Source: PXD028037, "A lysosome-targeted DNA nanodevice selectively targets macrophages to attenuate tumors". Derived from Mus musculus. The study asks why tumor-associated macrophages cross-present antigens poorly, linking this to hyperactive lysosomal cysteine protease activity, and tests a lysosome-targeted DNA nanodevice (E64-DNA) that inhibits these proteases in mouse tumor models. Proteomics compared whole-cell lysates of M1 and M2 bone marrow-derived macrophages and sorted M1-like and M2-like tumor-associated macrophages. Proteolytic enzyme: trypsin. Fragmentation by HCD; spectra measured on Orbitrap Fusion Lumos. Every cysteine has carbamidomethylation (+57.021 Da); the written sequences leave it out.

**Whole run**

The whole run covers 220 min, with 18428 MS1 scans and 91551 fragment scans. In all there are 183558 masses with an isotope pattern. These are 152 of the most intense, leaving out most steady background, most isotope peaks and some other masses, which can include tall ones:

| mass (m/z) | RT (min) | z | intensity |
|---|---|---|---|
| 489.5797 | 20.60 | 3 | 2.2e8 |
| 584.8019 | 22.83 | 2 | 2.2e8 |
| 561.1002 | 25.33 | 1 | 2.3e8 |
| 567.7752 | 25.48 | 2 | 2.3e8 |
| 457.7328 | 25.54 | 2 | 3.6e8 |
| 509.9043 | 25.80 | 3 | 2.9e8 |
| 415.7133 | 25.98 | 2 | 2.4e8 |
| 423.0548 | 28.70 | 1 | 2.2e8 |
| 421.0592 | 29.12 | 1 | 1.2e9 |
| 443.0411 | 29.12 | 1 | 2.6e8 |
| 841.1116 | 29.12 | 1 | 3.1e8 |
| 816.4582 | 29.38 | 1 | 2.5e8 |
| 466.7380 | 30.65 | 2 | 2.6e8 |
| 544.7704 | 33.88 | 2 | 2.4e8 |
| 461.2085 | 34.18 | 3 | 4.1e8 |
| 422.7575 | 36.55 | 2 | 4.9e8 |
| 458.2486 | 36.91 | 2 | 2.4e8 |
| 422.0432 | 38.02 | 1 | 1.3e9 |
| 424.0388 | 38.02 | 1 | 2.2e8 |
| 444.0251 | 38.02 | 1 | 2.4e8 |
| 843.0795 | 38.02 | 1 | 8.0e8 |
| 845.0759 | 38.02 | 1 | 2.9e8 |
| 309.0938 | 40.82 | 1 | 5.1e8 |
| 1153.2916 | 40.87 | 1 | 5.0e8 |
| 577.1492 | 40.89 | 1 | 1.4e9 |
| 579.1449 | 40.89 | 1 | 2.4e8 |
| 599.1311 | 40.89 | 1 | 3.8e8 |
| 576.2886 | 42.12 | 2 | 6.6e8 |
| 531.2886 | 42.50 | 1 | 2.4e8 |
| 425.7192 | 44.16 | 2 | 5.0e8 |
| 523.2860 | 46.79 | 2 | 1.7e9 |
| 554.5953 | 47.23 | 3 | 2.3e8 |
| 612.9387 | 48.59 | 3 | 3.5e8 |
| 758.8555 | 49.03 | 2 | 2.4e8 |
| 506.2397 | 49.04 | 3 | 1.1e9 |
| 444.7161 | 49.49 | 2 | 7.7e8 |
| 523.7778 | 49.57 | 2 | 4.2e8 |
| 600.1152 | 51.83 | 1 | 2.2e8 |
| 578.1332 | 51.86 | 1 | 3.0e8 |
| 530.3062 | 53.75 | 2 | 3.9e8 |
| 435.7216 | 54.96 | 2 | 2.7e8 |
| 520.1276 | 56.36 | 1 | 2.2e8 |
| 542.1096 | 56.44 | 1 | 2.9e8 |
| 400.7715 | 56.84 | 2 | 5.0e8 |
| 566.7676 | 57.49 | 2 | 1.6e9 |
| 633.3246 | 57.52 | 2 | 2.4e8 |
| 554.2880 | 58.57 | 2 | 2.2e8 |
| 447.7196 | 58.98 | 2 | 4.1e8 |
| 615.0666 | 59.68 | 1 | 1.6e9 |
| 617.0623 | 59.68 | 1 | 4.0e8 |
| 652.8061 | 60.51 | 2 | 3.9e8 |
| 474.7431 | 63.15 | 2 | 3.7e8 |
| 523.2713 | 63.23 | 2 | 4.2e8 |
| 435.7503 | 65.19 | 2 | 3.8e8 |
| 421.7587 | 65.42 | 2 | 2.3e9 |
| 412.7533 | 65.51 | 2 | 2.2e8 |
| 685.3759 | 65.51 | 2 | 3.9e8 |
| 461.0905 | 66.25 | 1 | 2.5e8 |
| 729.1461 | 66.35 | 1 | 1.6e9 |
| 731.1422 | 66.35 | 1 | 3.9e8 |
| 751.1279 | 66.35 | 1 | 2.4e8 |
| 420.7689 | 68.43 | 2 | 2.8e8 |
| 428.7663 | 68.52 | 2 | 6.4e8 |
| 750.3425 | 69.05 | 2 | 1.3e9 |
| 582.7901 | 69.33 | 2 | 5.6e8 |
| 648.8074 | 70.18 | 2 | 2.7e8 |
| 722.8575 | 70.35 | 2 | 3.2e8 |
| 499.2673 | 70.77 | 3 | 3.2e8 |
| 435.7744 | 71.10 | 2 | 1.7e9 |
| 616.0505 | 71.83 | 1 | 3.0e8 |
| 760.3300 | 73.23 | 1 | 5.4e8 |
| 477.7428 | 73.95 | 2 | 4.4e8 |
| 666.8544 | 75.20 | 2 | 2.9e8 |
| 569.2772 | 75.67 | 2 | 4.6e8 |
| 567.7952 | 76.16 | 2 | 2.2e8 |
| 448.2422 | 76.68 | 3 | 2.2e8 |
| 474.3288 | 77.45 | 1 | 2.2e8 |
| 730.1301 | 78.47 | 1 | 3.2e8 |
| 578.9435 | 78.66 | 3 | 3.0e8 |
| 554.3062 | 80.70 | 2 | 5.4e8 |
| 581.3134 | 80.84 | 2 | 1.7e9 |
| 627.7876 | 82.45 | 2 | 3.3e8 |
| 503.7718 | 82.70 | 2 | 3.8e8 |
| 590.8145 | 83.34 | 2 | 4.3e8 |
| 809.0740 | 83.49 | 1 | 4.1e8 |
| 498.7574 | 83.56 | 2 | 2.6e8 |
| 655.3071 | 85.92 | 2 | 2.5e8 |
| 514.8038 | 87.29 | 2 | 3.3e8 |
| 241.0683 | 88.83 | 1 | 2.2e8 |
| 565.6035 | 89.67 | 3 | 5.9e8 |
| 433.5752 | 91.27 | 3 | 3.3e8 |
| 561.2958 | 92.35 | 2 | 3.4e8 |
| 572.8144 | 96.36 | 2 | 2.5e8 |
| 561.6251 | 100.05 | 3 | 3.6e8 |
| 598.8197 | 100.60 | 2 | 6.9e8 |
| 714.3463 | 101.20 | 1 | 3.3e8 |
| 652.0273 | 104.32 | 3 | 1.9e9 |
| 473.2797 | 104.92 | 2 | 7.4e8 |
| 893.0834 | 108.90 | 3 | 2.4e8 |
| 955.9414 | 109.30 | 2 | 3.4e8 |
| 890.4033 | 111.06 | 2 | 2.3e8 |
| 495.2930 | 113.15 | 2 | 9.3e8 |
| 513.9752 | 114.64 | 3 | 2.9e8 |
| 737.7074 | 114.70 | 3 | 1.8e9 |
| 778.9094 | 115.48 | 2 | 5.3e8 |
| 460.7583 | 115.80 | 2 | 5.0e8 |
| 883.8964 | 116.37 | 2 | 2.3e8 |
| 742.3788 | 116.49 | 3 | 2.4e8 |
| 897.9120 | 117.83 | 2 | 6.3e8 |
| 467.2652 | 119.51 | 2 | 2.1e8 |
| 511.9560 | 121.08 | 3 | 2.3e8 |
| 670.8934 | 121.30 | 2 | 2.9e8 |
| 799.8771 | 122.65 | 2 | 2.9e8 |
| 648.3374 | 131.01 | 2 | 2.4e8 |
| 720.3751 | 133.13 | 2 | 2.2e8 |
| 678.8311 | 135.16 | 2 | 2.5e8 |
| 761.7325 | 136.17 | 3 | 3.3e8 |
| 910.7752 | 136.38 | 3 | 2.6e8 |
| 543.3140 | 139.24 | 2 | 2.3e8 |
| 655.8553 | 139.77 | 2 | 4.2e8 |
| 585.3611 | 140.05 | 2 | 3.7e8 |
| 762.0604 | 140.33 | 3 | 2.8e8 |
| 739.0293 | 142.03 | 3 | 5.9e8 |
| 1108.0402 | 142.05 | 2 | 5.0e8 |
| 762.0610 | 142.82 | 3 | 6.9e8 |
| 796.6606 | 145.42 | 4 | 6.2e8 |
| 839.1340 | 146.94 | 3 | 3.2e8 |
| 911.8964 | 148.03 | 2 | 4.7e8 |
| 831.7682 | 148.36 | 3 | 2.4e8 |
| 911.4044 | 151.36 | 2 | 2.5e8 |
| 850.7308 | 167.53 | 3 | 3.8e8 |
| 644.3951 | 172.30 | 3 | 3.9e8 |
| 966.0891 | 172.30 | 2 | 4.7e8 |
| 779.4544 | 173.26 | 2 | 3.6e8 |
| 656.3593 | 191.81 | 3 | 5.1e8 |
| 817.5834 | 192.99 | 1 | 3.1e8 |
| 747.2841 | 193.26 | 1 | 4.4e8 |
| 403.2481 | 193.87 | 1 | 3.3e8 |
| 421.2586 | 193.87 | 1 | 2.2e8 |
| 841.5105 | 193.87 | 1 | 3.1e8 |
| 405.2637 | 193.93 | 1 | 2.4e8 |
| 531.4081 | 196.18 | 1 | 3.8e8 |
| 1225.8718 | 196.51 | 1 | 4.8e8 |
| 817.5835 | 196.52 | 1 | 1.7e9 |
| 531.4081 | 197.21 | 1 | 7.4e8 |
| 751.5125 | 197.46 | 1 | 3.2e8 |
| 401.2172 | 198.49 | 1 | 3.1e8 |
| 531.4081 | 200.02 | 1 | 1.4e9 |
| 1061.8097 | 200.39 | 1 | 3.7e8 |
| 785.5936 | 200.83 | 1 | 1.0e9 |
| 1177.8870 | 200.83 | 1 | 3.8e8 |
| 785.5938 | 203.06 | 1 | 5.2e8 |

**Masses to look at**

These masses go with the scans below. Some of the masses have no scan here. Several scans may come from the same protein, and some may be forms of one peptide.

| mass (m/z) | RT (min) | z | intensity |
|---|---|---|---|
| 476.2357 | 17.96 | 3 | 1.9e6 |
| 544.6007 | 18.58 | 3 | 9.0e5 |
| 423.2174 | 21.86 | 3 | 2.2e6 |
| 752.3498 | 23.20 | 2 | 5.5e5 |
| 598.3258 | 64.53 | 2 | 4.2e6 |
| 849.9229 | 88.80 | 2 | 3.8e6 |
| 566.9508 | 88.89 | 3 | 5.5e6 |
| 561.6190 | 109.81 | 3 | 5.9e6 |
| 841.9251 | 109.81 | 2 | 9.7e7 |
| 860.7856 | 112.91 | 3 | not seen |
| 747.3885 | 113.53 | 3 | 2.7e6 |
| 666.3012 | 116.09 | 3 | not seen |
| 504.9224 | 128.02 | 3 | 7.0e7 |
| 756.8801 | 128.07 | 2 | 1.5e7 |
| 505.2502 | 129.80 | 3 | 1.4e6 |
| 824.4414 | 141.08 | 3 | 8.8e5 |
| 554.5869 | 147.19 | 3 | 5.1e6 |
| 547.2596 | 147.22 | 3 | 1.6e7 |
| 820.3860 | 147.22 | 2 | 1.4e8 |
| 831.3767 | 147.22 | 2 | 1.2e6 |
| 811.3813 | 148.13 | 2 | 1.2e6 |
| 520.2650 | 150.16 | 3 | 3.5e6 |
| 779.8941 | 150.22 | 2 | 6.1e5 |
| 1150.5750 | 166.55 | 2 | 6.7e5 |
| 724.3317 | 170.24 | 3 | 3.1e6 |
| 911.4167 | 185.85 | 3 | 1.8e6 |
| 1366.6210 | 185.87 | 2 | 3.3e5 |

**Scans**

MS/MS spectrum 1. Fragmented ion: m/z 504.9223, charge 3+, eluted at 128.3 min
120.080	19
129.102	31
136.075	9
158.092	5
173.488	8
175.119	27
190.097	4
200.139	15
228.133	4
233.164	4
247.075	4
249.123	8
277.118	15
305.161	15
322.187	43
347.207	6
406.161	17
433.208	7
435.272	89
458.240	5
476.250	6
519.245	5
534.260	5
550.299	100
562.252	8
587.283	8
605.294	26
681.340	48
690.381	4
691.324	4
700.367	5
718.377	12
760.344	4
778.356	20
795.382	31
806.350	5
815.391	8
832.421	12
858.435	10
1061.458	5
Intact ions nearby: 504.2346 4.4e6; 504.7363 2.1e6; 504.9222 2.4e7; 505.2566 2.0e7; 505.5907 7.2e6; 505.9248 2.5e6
Proposed peptides:
* AKFEELNMDLFR - 0.98
Protein: Endoplasmic reticulum chaperone BiP (Hspa5, P20029)
What each peak is:
120.080	19	F immonium
129.102	31	?
136.075	9	?
158.092	5	y1-17
173.488	8	?
175.119	27	y1
190.097	4	?
200.139	15	b2
228.133	4	LN internal
233.164	4	?
247.075	4	MD internal
249.123	8	FE-28 internal
277.118	15	FE internal
305.161	15	y2-17
322.187	43	y2
347.207	6	b3
406.161	17	FEE internal
433.208	7	?
435.272	89	y3
458.240	5	b4-18
476.250	6	b4
519.245	5	FEEL internal
534.260	5	KFEE internal
550.299	100	y4
562.252	8	?
587.283	8	b5-18
605.294	26	b5
681.340	48	y5
690.381	4	a6
691.324	4	?
700.367	5	b6-18
718.377	12	b6
760.344	4	?
778.356	20	y6-17
795.382	31	y6
806.350	5	?
815.391	8	b7-17
832.421	12	b7
858.435	10	?
1061.458	5	b9-17

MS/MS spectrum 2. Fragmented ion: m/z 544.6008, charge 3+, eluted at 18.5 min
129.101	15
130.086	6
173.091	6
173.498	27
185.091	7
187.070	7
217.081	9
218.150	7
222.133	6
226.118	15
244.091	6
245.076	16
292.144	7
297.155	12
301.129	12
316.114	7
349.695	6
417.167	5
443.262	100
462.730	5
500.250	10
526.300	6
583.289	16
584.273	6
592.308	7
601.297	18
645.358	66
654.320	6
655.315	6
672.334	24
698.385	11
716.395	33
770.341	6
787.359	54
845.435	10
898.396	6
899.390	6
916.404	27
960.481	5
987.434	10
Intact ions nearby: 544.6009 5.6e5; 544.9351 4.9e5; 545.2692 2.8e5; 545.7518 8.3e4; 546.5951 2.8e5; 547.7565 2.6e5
Proposed peptides:
* KQNETADEATTPQAK - 0.99
Protein: Nucleolar and coiled-body phosphoprotein 1 (Nolc1, E9Q5C9)
What each peak is:
129.101	15	y1-18
130.086	6	y1-17
173.091	6	TA internal
173.498	27	?
185.091	7	?
187.070	7	AD internal
217.081	9	DE-28 internal
218.150	7	y2
222.133	6	y4(2+)
226.118	15	PQ internal
244.091	6	NE internal
245.076	16	DE internal
292.144	7	b5-18(2+)
297.155	12	PQA internal
301.129	12	?
316.114	7	ADE internal
349.695	6	y7-18(2+)
417.167	5	?
443.262	100	y4
462.730	5	?
500.250	10	b4
526.300	6	y5-18
583.289	16	b5-18
584.273	6	b5-17
592.308	7	?
601.297	18	b5
645.358	66	y6
654.320	6	b6-18
655.315	6	b6-17
672.334	24	b6
698.385	11	y7-18
716.395	33	y7
770.341	6	b7-17
787.359	54	b7
845.435	10	y8
898.396	6	b8-18
899.390	6	b8-17
916.404	27	b8
960.481	5	y9
987.434	10	b9

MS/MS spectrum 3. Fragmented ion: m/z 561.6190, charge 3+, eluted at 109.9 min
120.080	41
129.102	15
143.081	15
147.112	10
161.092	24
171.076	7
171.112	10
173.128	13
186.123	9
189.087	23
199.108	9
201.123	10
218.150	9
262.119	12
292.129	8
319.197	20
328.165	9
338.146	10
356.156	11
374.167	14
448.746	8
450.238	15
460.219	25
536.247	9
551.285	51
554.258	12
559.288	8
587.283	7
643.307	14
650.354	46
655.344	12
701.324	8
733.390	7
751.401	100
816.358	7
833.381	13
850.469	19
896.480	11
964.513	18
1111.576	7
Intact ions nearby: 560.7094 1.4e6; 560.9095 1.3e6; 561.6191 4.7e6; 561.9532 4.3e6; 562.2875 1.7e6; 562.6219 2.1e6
Proposed peptides:
* STGGAPTFNVTVTMTAK - 0.99
Protein: Profilin-1 (Pfn1, P62962)
What each peak is:
120.080	41	F immonium
129.102	15	y1-18
143.081	15	?
147.112	10	y1
161.092	24	a2
171.076	7	b2-18
171.112	10	PT-28 internal
173.128	13	?
186.123	9	?
189.087	23	b2
199.108	9	PT internal
201.123	10	y2-17
218.150	9	y2
262.119	12	FN internal
292.129	8	?
319.197	20	y3
328.165	9	?
338.146	10	?
356.156	11	b5-18
374.167	14	b5
448.746	8	?
450.238	15	y4
460.219	25	PTFN internal
536.247	9	?
551.285	51	y5
554.258	12	b7-18
559.288	8	PTFNV internal
587.283	7	?
643.307	14	?
650.354	46	y6
655.344	12	y12(2+)
701.324	8	b8-18
733.390	7	y7-18
751.401	100	y7
816.358	7	b9-17
833.381	13	b9
850.469	19	y8
896.480	11	?
964.513	18	y9
1111.576	7	y10

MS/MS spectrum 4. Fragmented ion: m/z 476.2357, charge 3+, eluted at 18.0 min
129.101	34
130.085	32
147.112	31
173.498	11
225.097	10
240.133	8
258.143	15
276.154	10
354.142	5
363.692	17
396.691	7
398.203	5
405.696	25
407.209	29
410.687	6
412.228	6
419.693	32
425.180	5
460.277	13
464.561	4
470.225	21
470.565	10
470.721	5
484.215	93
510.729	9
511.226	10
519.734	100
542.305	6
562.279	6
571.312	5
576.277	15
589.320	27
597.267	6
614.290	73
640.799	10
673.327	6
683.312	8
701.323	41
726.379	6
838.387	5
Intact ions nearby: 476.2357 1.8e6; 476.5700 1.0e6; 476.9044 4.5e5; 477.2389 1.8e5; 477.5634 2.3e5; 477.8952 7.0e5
Proposed peptides:
* RGPTSDSHEALEK - 0.99
Protein: TRIO and F-actin-binding protein (Triobp, Q99KW3)
What each peak is:
129.101	34	y1-18
130.085	32	y1-17
147.112	31	y1
173.498	11	?
225.097	10	SH internal
240.133	8	?
258.143	15	y2-18
276.154	10	y2
354.142	5	SHE internal
363.692	17	y6(2+)
396.691	7	?
398.203	5	y7-18(2+)
405.696	25	?
407.209	29	y7(2+)
410.687	6	b8-18(2+)
412.228	6	b4
419.693	32	b8(2+)
425.180	5	SHEA internal
460.277	13	y4
464.561	4	?
470.225	21	?
470.565	10	precursor-17(3+)
470.721	5	?
484.215	93	b9(2+)
510.729	9	b10-18(2+)
511.226	10	b10-17(2+)
519.734	100	b10(2+)
542.305	6	?
562.279	6	?
571.312	5	y5-18
576.277	15	b11(2+)
589.320	27	y5
597.267	6	b6-17
614.290	73	b6
640.799	10	b12(2+)
673.327	6	a7
683.312	8	b7-18
701.323	41	b7
726.379	6	y6
838.387	5	b8

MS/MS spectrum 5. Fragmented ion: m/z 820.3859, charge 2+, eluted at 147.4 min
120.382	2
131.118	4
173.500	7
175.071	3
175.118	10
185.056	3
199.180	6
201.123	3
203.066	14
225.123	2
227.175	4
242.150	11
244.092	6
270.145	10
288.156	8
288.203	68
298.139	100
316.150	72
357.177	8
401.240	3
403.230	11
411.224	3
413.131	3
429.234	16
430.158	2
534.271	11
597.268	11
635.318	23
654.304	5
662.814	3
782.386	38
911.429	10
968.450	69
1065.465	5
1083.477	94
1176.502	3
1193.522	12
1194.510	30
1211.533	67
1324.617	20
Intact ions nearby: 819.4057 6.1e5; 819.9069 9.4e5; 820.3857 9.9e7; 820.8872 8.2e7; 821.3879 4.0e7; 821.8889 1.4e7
Proposed peptides:
* DSLLQDGEFTMDLR - 0.99
Protein: Profilin-1 (Pfn1, P62962)
What each peak is:
120.382	2	?
131.118	4	?
173.500	7	?
175.071	3	a2
175.118	10	y1
185.056	3	b2-18
199.180	6	LL-28 internal
201.123	3	SL internal
203.066	14	b2
225.123	2	?
227.175	4	LL internal
242.150	11	LQ internal
244.092	6	QD internal
270.145	10	?
288.156	8	a3
288.203	68	y2
298.139	100	b3-18
316.150	72	b3
357.177	8	LQD internal
401.240	3	a4
403.230	11	y3
411.224	3	b4-18
413.131	3	?
429.234	16	b4
430.158	2	QDGE internal
534.271	11	y4
597.268	11	y10-18(2+)
635.318	23	y5
654.304	5	b6-18
662.814	3	y11(2+)
782.386	38	y6
911.429	10	y7
968.450	69	y8
1065.465	5	y9-18
1083.477	94	y9
1176.502	3	?
1193.522	12	y10-18
1194.510	30	y10-17
1211.533	67	y10
1324.617	20	y11

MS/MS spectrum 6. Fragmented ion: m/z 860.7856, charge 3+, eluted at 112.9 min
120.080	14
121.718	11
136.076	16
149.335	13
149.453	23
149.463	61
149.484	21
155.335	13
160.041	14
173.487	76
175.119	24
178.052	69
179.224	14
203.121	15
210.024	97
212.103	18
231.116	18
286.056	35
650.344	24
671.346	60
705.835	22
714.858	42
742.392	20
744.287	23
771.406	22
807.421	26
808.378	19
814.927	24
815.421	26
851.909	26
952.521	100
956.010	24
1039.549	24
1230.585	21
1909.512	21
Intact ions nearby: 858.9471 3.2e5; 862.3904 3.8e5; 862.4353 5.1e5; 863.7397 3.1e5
Proposed peptides:
* KADGPRPSLDYVELSPLAPSSPQR - 0.90
Protein: TRIO and F-actin-binding protein (Triobp, Q99KW3)
What each peak is:
120.080	14	?
121.718	11	?
136.076	16	Y immonium
149.335	13	?
149.453	23	?
149.463	61	?
149.484	21	?
155.335	13	?
160.041	14	?
173.487	76	?
175.119	24	y1
178.052	69	?
179.224	14	?
203.121	15	?
210.024	97	?
212.103	18	?
231.116	18	?
286.056	35	?
650.344	24	b12(2+)
671.346	60	y6
705.835	22	?
714.858	42	b13(2+)
742.392	20	y7
744.287	23	?
771.406	22	b14(2+)
807.421	26	?
808.378	19	?
814.927	24	b15(2+)
815.421	26	?
851.909	26	?
952.521	100	y9
956.010	24	?
1039.549	24	y10
1230.585	21	?
1909.512	21	?

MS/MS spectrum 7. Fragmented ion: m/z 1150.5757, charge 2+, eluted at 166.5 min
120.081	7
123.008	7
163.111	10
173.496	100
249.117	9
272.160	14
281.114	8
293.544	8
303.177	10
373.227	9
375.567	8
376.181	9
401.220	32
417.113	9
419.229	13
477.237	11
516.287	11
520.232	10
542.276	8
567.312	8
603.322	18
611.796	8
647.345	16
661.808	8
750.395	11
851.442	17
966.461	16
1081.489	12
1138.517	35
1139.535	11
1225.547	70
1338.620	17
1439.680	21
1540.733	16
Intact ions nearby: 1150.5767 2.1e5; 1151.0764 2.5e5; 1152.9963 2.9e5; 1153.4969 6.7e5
Proposed peptides:
* AVTFIDLTTLSGDDTFSNVQR - 0.99
Protein: Deoxyribose-phosphate aldolase (Dera, Q91YP3)
What each peak is:
120.081	7	F immonium
123.008	7	?
163.111	10	?
173.496	100	?
249.117	9	?
272.160	14	b3
281.114	8	?
293.544	8	?
303.177	10	y2
373.227	9	?
375.567	8	?
376.181	9	?
401.220	32	b4-18
417.113	9	?
419.229	13	b4
477.237	11	TFID internal
516.287	11	y4
520.232	10	?
542.276	8	?
567.312	8	?
603.322	18	y5
611.796	8	?
647.345	16	b6
661.808	8	?
750.395	11	y6
851.442	17	y7
966.461	16	y8
1081.489	12	y9
1138.517	35	y10
1139.535	11	?
1225.547	70	y11
1338.620	17	y12
1439.680	21	y13
1540.733	16	y14

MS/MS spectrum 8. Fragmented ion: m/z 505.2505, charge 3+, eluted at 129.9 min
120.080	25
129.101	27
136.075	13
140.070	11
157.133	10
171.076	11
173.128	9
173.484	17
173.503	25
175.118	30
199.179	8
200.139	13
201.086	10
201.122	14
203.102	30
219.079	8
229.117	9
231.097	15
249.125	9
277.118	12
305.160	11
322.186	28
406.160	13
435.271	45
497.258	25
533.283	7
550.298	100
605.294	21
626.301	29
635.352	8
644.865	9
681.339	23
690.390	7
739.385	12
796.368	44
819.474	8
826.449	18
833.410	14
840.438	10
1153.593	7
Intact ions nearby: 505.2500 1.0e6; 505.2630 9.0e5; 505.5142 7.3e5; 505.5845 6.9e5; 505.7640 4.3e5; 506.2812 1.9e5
Compared with scan 1, this peptide measures about 0.98 Da heavier. Recurring here: that scan's b2, b5, y1, y2, y3, y4 and y5. Shifted by that mass: scan 1's b7 to 833.410, y6 to 796.368.
Proposed peptides:
* AKFEELN[Deamidated]MDLFR - 0.99
Protein: Endoplasmic reticulum chaperone BiP (Hspa5, P20029)
What each peak is:
120.080	25	F immonium
129.101	27	?
136.075	13	?
140.070	11	?
157.133	10	?
171.076	11	?
173.128	9	?
173.484	17	?
173.503	25	?
175.118	30	y1
199.179	8	?
200.139	13	b2
201.086	10	?
201.122	14	LN[Deamidated]-28 internal
203.102	30	?
219.079	8	?
229.117	9	LN[Deamidated] internal
231.097	15	?
249.125	9	FE-28 internal
277.118	12	FE internal
305.160	11	y2-17
322.186	28	y2
406.160	13	FEE internal
435.271	45	y3
497.258	25	?
533.283	7	?
550.298	100	y4
605.294	21	b5
626.301	29	?
635.352	8	?
644.865	9	?
681.339	23	y5
690.390	7	?
739.385	12	?
796.368	44	y6
819.474	8	?
826.449	18	?
833.410	14	b7
840.438	10	?
1153.593	7	?

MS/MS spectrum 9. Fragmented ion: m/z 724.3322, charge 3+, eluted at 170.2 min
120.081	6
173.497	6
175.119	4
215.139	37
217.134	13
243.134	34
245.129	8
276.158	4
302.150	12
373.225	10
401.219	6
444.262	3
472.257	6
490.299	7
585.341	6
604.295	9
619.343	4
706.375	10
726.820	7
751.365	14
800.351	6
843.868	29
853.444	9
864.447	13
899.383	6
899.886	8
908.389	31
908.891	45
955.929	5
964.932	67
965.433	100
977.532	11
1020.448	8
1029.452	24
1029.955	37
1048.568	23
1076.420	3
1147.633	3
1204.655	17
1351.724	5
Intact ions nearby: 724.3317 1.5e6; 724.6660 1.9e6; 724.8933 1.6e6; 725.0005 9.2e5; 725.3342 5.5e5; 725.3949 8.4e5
Proposed peptides:
* IEIESFFEGEDFSETLTR with a sodium ion in place of a proton (+21.982 Da); the site is not settled - 0.90
Protein: Endoplasmic reticulum chaperone BiP (Hspa5, P20029)
What each peak is:
120.081	6	F immonium
173.497	6	?
175.119	4	y1
215.139	37	a2
217.134	13	?
243.134	34	b2
245.129	8	?
276.158	4	?
302.150	12	?
373.225	10	?
401.219	6	?
444.262	3	?
472.257	6	?
490.299	7	y4
585.341	6	?
604.295	9	?
619.343	4	y5
706.375	10	y6
726.820	7	y12(2+)
751.365	14	?
800.351	6	y13(2+)
843.868	29	y14(2+)
853.444	9	y7
864.447	13	?
899.383	6	y15-18(2+)
899.886	8	y15-18(2+) isotope
908.389	31	y15(2+)
908.891	45	y15(2+) isotope
955.929	5	y16-18(2+)
964.932	67	y16(2+)
965.433	100	y16(2+) isotope
977.532	11	?
1020.448	8	y17-18(2+)
1029.452	24	y17(2+)
1029.955	37	y17(2+) isotope
1048.568	23	?
1076.420	3	?
1147.633	3	?
1204.655	17	?
1351.724	5	?

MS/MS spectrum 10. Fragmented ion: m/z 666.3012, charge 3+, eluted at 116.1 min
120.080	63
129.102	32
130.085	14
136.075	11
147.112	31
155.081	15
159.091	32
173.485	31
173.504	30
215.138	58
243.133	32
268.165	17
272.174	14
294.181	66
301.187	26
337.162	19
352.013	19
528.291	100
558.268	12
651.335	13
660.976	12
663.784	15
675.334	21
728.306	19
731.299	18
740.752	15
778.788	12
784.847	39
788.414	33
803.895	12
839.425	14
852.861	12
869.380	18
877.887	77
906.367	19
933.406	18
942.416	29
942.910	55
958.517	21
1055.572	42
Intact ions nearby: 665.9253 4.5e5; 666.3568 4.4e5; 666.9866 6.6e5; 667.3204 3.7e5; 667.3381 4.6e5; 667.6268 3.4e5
Proposed peptides:
* IEWLESHQDADIEDFK, carrying a sodium ion in place of a proton (+21.982 Da) at an undetermined site - 0.90
Protein: Endoplasmic reticulum chaperone BiP (Hspa5, P20029)
What each peak is:
120.080	63	F immonium
129.102	32	y1-18
130.085	14	y1-17
136.075	11	?
147.112	31	y1
155.081	15	?
159.091	32	W immonium
173.485	31	?
173.504	30	?
215.138	58	a2
243.133	32	b2
268.165	17	?
272.174	14	?
294.181	66	y2
301.187	26	?
337.162	19	?
352.013	19	?
528.291	100	?
558.268	12	?
651.335	13	y5
660.976	12	?
663.784	15	y11(2+)
675.334	21	?
728.306	19	y12(2+)
731.299	18	?
740.752	15	?
778.788	12	?
784.847	39	y13(2+)
788.414	33	?
803.895	12	?
839.425	14	?
852.861	12	?
869.380	18	y14-17(2+)
877.887	77	y14(2+)
906.367	19	?
933.406	18	y15-18(2+)
942.416	29	y15(2+)
942.910	55	y15(2+) isotope
958.517	21	?
1055.572	42	?

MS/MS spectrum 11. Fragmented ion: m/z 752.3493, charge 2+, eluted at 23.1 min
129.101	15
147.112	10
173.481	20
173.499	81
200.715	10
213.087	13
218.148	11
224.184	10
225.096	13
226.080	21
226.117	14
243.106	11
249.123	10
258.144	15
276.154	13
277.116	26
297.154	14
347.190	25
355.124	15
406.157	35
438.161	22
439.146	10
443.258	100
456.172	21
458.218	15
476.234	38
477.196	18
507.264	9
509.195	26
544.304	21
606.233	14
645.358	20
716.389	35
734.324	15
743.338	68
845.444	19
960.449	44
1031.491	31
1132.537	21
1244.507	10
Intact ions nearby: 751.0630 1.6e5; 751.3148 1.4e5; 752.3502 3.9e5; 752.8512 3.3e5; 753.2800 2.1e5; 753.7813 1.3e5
Relative to scan 2, this peptide measures about 128.10 Da lighter. Recurring here: that scan's y2, y4, y6 and y7.
Proposed peptides:
* QNETADEATTPQAK - 0.99
Protein: Nucleolar and coiled-body phosphoprotein 1 (Nolc1, E9Q5C9)
What each peak is:
129.101	15	y1-18
147.112	10	y1
173.481	20	?
173.499	81	?
200.715	10	?
213.087	13	?
218.148	11	y2
224.184	10	?
225.096	13	b2-18
226.080	21	b2-17
226.117	14	PQ internal
243.106	11	b2
249.123	10	?
258.144	15	?
276.154	13	?
277.116	26	?
297.154	14	PQA internal
347.190	25	?
355.124	15	b3-17
406.157	35	?
438.161	22	?
439.146	10	?
443.258	100	y4
456.172	21	b4-17
458.218	15	?
476.234	38	?
477.196	18	?
507.264	9	?
509.195	26	?
544.304	21	y5
606.233	14	?
645.358	20	y6
716.389	35	y7
734.324	15	?
743.338	68	precursor-18(2+)
845.444	19	?
960.449	44	y9
1031.491	31	y10
1132.537	21	y11
1244.507	10	?

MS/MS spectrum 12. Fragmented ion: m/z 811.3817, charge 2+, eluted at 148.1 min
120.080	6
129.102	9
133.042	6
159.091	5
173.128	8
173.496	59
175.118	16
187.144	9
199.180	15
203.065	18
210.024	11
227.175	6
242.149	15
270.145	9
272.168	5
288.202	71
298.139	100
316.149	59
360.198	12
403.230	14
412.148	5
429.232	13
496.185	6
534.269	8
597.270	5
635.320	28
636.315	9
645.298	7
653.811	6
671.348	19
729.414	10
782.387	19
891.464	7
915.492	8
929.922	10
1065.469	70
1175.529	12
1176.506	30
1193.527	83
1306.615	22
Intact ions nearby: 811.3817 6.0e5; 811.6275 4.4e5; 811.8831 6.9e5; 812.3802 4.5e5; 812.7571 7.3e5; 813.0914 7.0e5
Against scan 5, this peptide measures about 18.01 Da lighter. Shared peaks include that scan's b3, b4, y1, y2, y3, y4, y5 and y6. Moved by the same mass, divided by the ion's charge: scan 5's y9 to 1065.469, y10 to 1193.527, y11 to 1306.615, y11(2+) to 653.811.
Proposed peptides:
* DSLLQD[Dehydrated]GEFTMDLR - 0.70
* DSLLQDGE[Dehydrated]FTMDLR - 0.15
Protein: Profilin-1 (Pfn1, P62962)
What each peak is, taking the likeliest candidate:
120.080	6	F immonium
129.102	9	?
133.042	6	?
159.091	5	?
173.128	8	?
173.496	59	?
175.118	16	y1
187.144	9	?
199.180	15	LL-28 internal
203.065	18	b2
210.024	11	?
227.175	6	LL internal
242.149	15	LQ internal
270.145	9	?
272.168	5	?
288.202	71	y2
298.139	100	b3-18
316.149	59	b3
360.198	12	?
403.230	14	y3
412.148	5	QD[Dehydrated]GE internal
429.232	13	b4
496.185	6	?
534.269	8	y4
597.270	5	y10(2+)
635.320	28	y5
636.315	9	?
645.298	7	y11-17(2+)
653.811	6	y11(2+)
671.348	19	?
729.414	10	?
782.387	19	y6
891.464	7	?
915.492	8	?
929.922	10	?
1065.469	70	y9
1175.529	12	y10-18
1176.506	30	y10-17
1193.527	83	y10
1306.615	22	y11

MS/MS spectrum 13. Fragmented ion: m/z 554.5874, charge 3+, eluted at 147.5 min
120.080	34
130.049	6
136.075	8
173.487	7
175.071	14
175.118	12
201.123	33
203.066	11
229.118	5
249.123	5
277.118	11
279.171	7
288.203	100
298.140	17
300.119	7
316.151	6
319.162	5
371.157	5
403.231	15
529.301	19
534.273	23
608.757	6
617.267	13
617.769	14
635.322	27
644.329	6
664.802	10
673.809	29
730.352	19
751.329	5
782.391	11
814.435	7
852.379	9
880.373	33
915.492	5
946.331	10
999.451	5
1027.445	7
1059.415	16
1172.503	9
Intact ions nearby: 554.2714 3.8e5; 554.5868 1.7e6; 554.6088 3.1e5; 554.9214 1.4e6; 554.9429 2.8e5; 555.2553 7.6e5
Against scan 5, the neutral mass is about 21.98 Da heavier. The peaks in common include scan 5's b2, b3, y1, y2, y3, y4, y5 and y6. Shifted by that mass, divided by the ion's charge: scan 5's y11(2+) to 673.809.
Proposed peptides:
* DSLLQDGEFTMDLR with a sodium ion in place of a proton (+21.982 Da) (unlocalised) - 0.90
Protein: Profilin-1 (Pfn1, P62962)
What each peak is:
120.080	34	F immonium
130.049	6	?
136.075	8	?
173.487	7	?
175.071	14	a2
175.118	12	y1
201.123	33	SL internal
203.066	11	b2
229.118	5	DL internal
249.123	5	FT internal
277.118	11	EF internal
279.171	7	?
288.203	100	y2
298.140	17	b3-18
300.119	7	?
316.151	6	b3
319.162	5	?
371.157	5	?
403.231	15	y3
529.301	19	?
534.273	23	y4
608.757	6	y10-17(2+)
617.267	13	y10(2+)
617.769	14	y10(2+) isotope
635.322	27	y5
644.329	6	?
664.802	10	y11-18(2+)
673.809	29	y11(2+)
730.352	19	y12(2+)
751.329	5	b7
782.391	11	y6
814.435	7	?
852.379	9	a8
880.373	33	b8
915.492	5	?
946.331	10	?
999.451	5	a9
1027.445	7	b9
1059.415	16	?
1172.503	9	?

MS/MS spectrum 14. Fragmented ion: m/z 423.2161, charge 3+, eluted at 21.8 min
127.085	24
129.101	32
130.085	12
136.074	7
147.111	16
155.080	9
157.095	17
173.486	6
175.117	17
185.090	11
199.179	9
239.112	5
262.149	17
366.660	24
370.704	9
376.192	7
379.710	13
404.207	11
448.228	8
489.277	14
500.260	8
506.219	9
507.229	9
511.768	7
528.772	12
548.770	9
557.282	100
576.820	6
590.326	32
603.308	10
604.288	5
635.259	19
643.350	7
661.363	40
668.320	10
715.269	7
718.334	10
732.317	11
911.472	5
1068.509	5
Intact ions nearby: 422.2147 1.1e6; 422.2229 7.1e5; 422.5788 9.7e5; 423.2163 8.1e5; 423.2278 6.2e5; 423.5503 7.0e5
Proposed peptides:
* GPGGPR[Dimethyl]GGPSGGMR - 0.85
Protein: Ras GTPase-activating protein-binding protein 1 (G3bp1, P97855)
What each peak is:
127.085	24	a2
129.101	32	?
130.085	12	?
136.074	7	?
147.111	16	?
155.080	9	b2
157.095	17	?
173.486	6	?
175.117	17	y1
185.090	11	?
199.179	9	?
239.112	5	?
262.149	17	?
366.660	24	?
370.704	9	?
376.192	7	?
379.710	13	?
404.207	11	y13(3+)
448.228	8	?
489.277	14	?
500.260	8	y10(2+)
506.219	9	?
507.229	9	y5
511.768	7	?
528.772	12	y11(2+)
548.770	9	y12-17(2+)
557.282	100	y12(2+)
576.820	6	?
590.326	32	?
603.308	10	?
604.288	5	y6
635.259	19	?
643.350	7	?
661.363	40	?
668.320	10	?
715.269	7	?
718.334	10	y8
732.317	11	?
911.472	5	?
1068.509	5	?

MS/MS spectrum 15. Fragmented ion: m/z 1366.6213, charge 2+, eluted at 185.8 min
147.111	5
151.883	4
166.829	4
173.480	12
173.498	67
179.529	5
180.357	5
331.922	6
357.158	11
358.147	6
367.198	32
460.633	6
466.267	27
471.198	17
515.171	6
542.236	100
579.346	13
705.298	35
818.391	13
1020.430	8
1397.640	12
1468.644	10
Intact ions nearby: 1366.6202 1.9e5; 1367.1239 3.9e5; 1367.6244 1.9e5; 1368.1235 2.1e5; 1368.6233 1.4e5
Proposed peptides:
* [Acetyl]-AGWNAYIDSLMADGTCQDAAIVGYK - 0.90
Protein: Profilin-1 (Pfn1, P62962)
What each peak is:
147.111	5	y1
151.883	4	?
166.829	4	?
173.480	12	?
173.498	67	?
179.529	5	?
180.357	5	?
331.922	6	?
357.158	11	b3
358.147	6	?
367.198	32	y3
460.633	6	?
466.267	27	y4
471.198	17	b4
515.171	6	?
542.236	100	b5
579.346	13	y5
705.298	35	b6
818.391	13	b7
1020.430	8	b9
1397.640	12	y13
1468.644	10	?

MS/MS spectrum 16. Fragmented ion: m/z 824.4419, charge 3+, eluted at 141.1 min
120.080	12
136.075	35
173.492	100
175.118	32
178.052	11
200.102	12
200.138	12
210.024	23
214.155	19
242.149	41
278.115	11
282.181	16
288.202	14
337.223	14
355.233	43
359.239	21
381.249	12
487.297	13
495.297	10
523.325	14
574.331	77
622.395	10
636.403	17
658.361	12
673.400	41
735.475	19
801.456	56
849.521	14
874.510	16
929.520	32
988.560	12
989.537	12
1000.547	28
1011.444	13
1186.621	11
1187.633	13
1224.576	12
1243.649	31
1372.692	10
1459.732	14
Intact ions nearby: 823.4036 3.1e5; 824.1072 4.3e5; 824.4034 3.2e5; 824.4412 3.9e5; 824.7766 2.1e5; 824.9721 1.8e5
Proposed peptides: not identified
Part of the spectrum fits: QLIPALVNYSQGGEAQQVSQAIR (3+), giving y1 175.118, b2 242.149, y2 288.202, b3 355.233, y3 359.239, y4 487.297, b5 523.325, y5 574.331, y6 673.400, b7 735.475, y7 801.456, b8 849.521, y8 929.520, y9 1000.547, y11 1186.621

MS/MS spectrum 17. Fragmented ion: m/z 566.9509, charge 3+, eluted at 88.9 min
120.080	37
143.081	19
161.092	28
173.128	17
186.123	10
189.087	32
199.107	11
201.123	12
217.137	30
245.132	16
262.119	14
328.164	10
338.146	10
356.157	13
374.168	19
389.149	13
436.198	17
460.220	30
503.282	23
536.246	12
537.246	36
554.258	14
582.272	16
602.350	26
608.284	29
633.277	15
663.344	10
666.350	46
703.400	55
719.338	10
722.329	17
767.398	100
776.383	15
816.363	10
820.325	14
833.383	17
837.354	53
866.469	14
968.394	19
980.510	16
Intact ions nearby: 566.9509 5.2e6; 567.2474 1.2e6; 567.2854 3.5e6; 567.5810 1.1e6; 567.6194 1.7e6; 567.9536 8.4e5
Against scan 3, this peptide measures about 16.00 Da heavier. Shared peaks include that scan's b2, b5 and b9. Moved by the same mass, divided by the ion's charge: that scan's y6 to 666.350, y7 to 767.398, y8 to 866.469, y9 to 980.510, y12(2+) to 663.344.
Proposed peptides:
* STGGAPTFNVTVTM[Oxidation]TAK - 0.90
Protein: Profilin-1 (Pfn1, P62962)
What each peak is:
120.080	37	F immonium
143.081	19	?
161.092	28	a2
173.128	17	?
186.123	10	?
189.087	32	b2
199.107	11	PT internal
201.123	12	y2-17
217.137	30	?
245.132	16	?
262.119	14	FN internal
328.164	10	?
338.146	10	?
356.157	13	b5-18
374.168	19	b5
389.149	13	?
436.198	17	?
460.220	30	PTFN internal
503.282	23	y5-64
536.246	12	?
537.246	36	?
554.258	14	b7-18
582.272	16	?
602.350	26	y6-64
608.284	29	?
633.277	15	?
663.344	10	y12(2+)
666.350	46	y6
703.400	55	y7-64
719.338	10	b8
722.329	17	?
767.398	100	y7
776.383	15	?
816.363	10	?
820.325	14	?
833.383	17	b9
837.354	53	?
866.469	14	y8
968.394	19	?
980.510	16	y9

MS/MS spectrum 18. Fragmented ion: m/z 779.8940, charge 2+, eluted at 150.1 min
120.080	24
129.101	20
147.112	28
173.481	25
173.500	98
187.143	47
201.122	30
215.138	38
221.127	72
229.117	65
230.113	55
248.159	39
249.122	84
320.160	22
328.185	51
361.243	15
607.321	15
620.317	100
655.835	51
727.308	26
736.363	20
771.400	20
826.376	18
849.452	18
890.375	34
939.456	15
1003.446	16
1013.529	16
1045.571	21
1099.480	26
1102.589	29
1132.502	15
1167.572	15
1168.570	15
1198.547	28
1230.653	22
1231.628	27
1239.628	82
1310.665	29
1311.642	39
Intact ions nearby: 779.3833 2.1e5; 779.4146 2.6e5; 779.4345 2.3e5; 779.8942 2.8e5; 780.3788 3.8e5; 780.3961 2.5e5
Proposed peptides:
* TFAPEEISAMVLTK plus a sodium ion in place of a proton (+21.982 Da), site not determined - 0.90
Protein: Endoplasmic reticulum chaperone BiP (Hspa5, P20029)
What each peak is:
120.080	24	F immonium
129.101	20	y1-18
147.112	28	y1
173.481	25	?
173.500	98	?
187.143	47	LT-28 internal
201.122	30	IS internal
215.138	38	LT internal
221.127	72	a2
229.117	65	?
230.113	55	?
248.159	39	y2
249.122	84	b2
320.160	22	b3
328.185	51	?
361.243	15	y3
607.321	15	?
620.317	100	y11(2+)
655.835	51	y12(2+)
727.308	26	?
736.363	20	?
771.400	20	?
826.376	18	?
849.452	18	?
890.375	34	?
939.456	15	?
1003.446	16	?
1013.529	16	y9
1045.571	21	?
1099.480	26	b10
1102.589	29	?
1132.502	15	?
1167.572	15	?
1168.570	15	?
1198.547	28	b11
1230.653	22	?
1231.628	27	?
1239.628	82	y11
1310.665	29	y12
1311.642	39	b12

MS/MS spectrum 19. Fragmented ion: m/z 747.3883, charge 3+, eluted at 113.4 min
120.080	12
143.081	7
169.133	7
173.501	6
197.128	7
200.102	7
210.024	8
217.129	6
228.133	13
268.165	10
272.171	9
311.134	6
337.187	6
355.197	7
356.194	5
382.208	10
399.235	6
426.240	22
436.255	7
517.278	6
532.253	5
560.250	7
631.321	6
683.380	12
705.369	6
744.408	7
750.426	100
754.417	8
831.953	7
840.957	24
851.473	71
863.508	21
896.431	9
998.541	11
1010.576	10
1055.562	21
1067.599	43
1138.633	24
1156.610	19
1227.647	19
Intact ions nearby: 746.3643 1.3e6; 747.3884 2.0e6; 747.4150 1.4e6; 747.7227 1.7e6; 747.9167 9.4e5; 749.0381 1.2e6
Proposed peptides:
* AAGCSIPVASVATGFPAGQTHLK - 0.90
Protein: Deoxyribose-phosphate aldolase (Dera, Q91YP3)
What each peak is:
120.080	12	F immonium
143.081	7	b2
169.133	7	PV-28 internal
173.501	6	?
197.128	7	PV internal
200.102	7	b3
210.024	8	?
217.129	6	?
228.133	13	?
268.165	10	PVA internal
272.171	9	?
311.134	6	?
337.187	6	?
355.197	7	PVAS internal
356.194	5	?
382.208	10	?
399.235	6	?
426.240	22	y8(2+)
436.255	7	?
517.278	6	?
532.253	5	a6
560.250	7	b6
631.321	6	?
683.380	12	y6
705.369	6	?
744.408	7	?
750.426	100	?
754.417	8	y7
831.953	7	y17-18(2+)
840.957	24	y17(2+)
851.473	71	y8
863.508	21	?
896.431	9	b10-18
998.541	11	y9
1010.576	10	?
1055.562	21	y10
1067.599	43	?
1138.633	24	?
1156.610	19	y11
1227.647	19	y12

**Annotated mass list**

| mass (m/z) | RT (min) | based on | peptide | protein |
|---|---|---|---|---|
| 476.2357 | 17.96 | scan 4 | RGPTSDSHEALEK | Triobp |
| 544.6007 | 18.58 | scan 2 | KQNETADEATTPQAK | Nolc1 |
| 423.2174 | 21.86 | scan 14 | GPGGPR[Dimethyl]GGPSGGMR | G3bp1 |
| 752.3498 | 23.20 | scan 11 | QNETADEATTPQAK | Nolc1 |
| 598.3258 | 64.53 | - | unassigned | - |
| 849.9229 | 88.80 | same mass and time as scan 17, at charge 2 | STGGAPTFNVTVTM[Oxidation]TAK | Pfn1 |
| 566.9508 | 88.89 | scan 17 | STGGAPTFNVTVTM[Oxidation]TAK | Pfn1 |
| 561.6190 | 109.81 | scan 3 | STGGAPTFNVTVTMTAK | Pfn1 |
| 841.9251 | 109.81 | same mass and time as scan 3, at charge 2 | STGGAPTFNVTVTMTAK | Pfn1 |
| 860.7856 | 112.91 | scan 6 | KADGPRPSLDYVELSPLAPSSPQR | Triobp |
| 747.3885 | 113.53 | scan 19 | AAGCSIPVASVATGFPAGQTHLK | Dera |
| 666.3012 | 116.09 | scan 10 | IEWLESHQDADIEDFK, carrying a sodium ion in place of a proton (+21.982 Da) at an undetermined site | Hspa5 |
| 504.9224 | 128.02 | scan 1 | AKFEELNMDLFR | Hspa5 |
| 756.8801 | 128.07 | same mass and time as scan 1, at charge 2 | AKFEELNMDLFR | Hspa5 |
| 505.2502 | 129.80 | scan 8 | AKFEELN[Deamidated]MDLFR | Hspa5 |
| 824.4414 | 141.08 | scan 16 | unassigned | - |
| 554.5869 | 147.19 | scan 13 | DSLLQDGEFTMDLR + a sodium ion in place of a proton (+21.982 Da) (site open) | Pfn1 |
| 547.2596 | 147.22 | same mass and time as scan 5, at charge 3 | DSLLQDGEFTMDLR | Pfn1 |
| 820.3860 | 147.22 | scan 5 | DSLLQDGEFTMDLR | Pfn1 |
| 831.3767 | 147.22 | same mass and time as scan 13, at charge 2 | DSLLQDGEFTMDLR + a sodium ion in place of a proton (+21.982 Da) (site open) | Pfn1 |
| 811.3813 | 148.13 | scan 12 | DSLLQD[Dehydrated]GEFTMDLR (site uncertain) | Pfn1 |
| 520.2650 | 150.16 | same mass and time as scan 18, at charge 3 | TFAPEEISAMVLTK + a sodium ion in place of a proton (+21.982 Da) (site open) | Hspa5 |
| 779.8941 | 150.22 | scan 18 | TFAPEEISAMVLTK with a sodium ion in place of a proton (+21.982 Da); the site is not settled | Hspa5 |
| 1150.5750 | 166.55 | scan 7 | AVTFIDLTTLSGDDTFSNVQR | Dera |
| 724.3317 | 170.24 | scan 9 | IEIESFFEGEDFSETLTR with a sodium ion in place of a proton (+21.982 Da); the site is not settled | Hspa5 |
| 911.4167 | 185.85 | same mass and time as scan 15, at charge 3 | [Acetyl]-AGWNAYIDSLMADGTCQDAAIVGYK | Pfn1 |
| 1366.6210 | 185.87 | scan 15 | [Acetyl]-AGWNAYIDSLMADGTCQDAAIVGYK | Pfn1 |

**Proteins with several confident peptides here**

- Scans 1, 8, 9, 10 and 18: 4 peptides of Endoplasmic reticulum chaperone BiP (Hspa5, P20029). These scans cover residues 140-153, 308-337 and 603-618 of its 655 residues.
- Scans 2 and 11: 2 peptides of Nucleolar and coiled-body phosphoprotein 1 (Nolc1, E9Q5C9). These scans cover residues 590-604 of its 702 residues.
- Scans 3, 5, 12, 13, 15 and 17: 3 peptides of Profilin-1 (Pfn1, P62962). These scans cover residues 2-26, 76-89 and 92-108 of its 140 residues.
- Scans 4 and 6: 2 peptides of TRIO and F-actin-binding protein (Triobp, Q99KW3). These scans cover residues 1584-1607 and 1708-1720 of its 2014 residues.
- Scans 7 and 19: 2 peptides of Deoxyribose-phosphate aldolase (Dera, Q91YP3). These scans cover residues 50-70 and 115-137 of its 318 residues.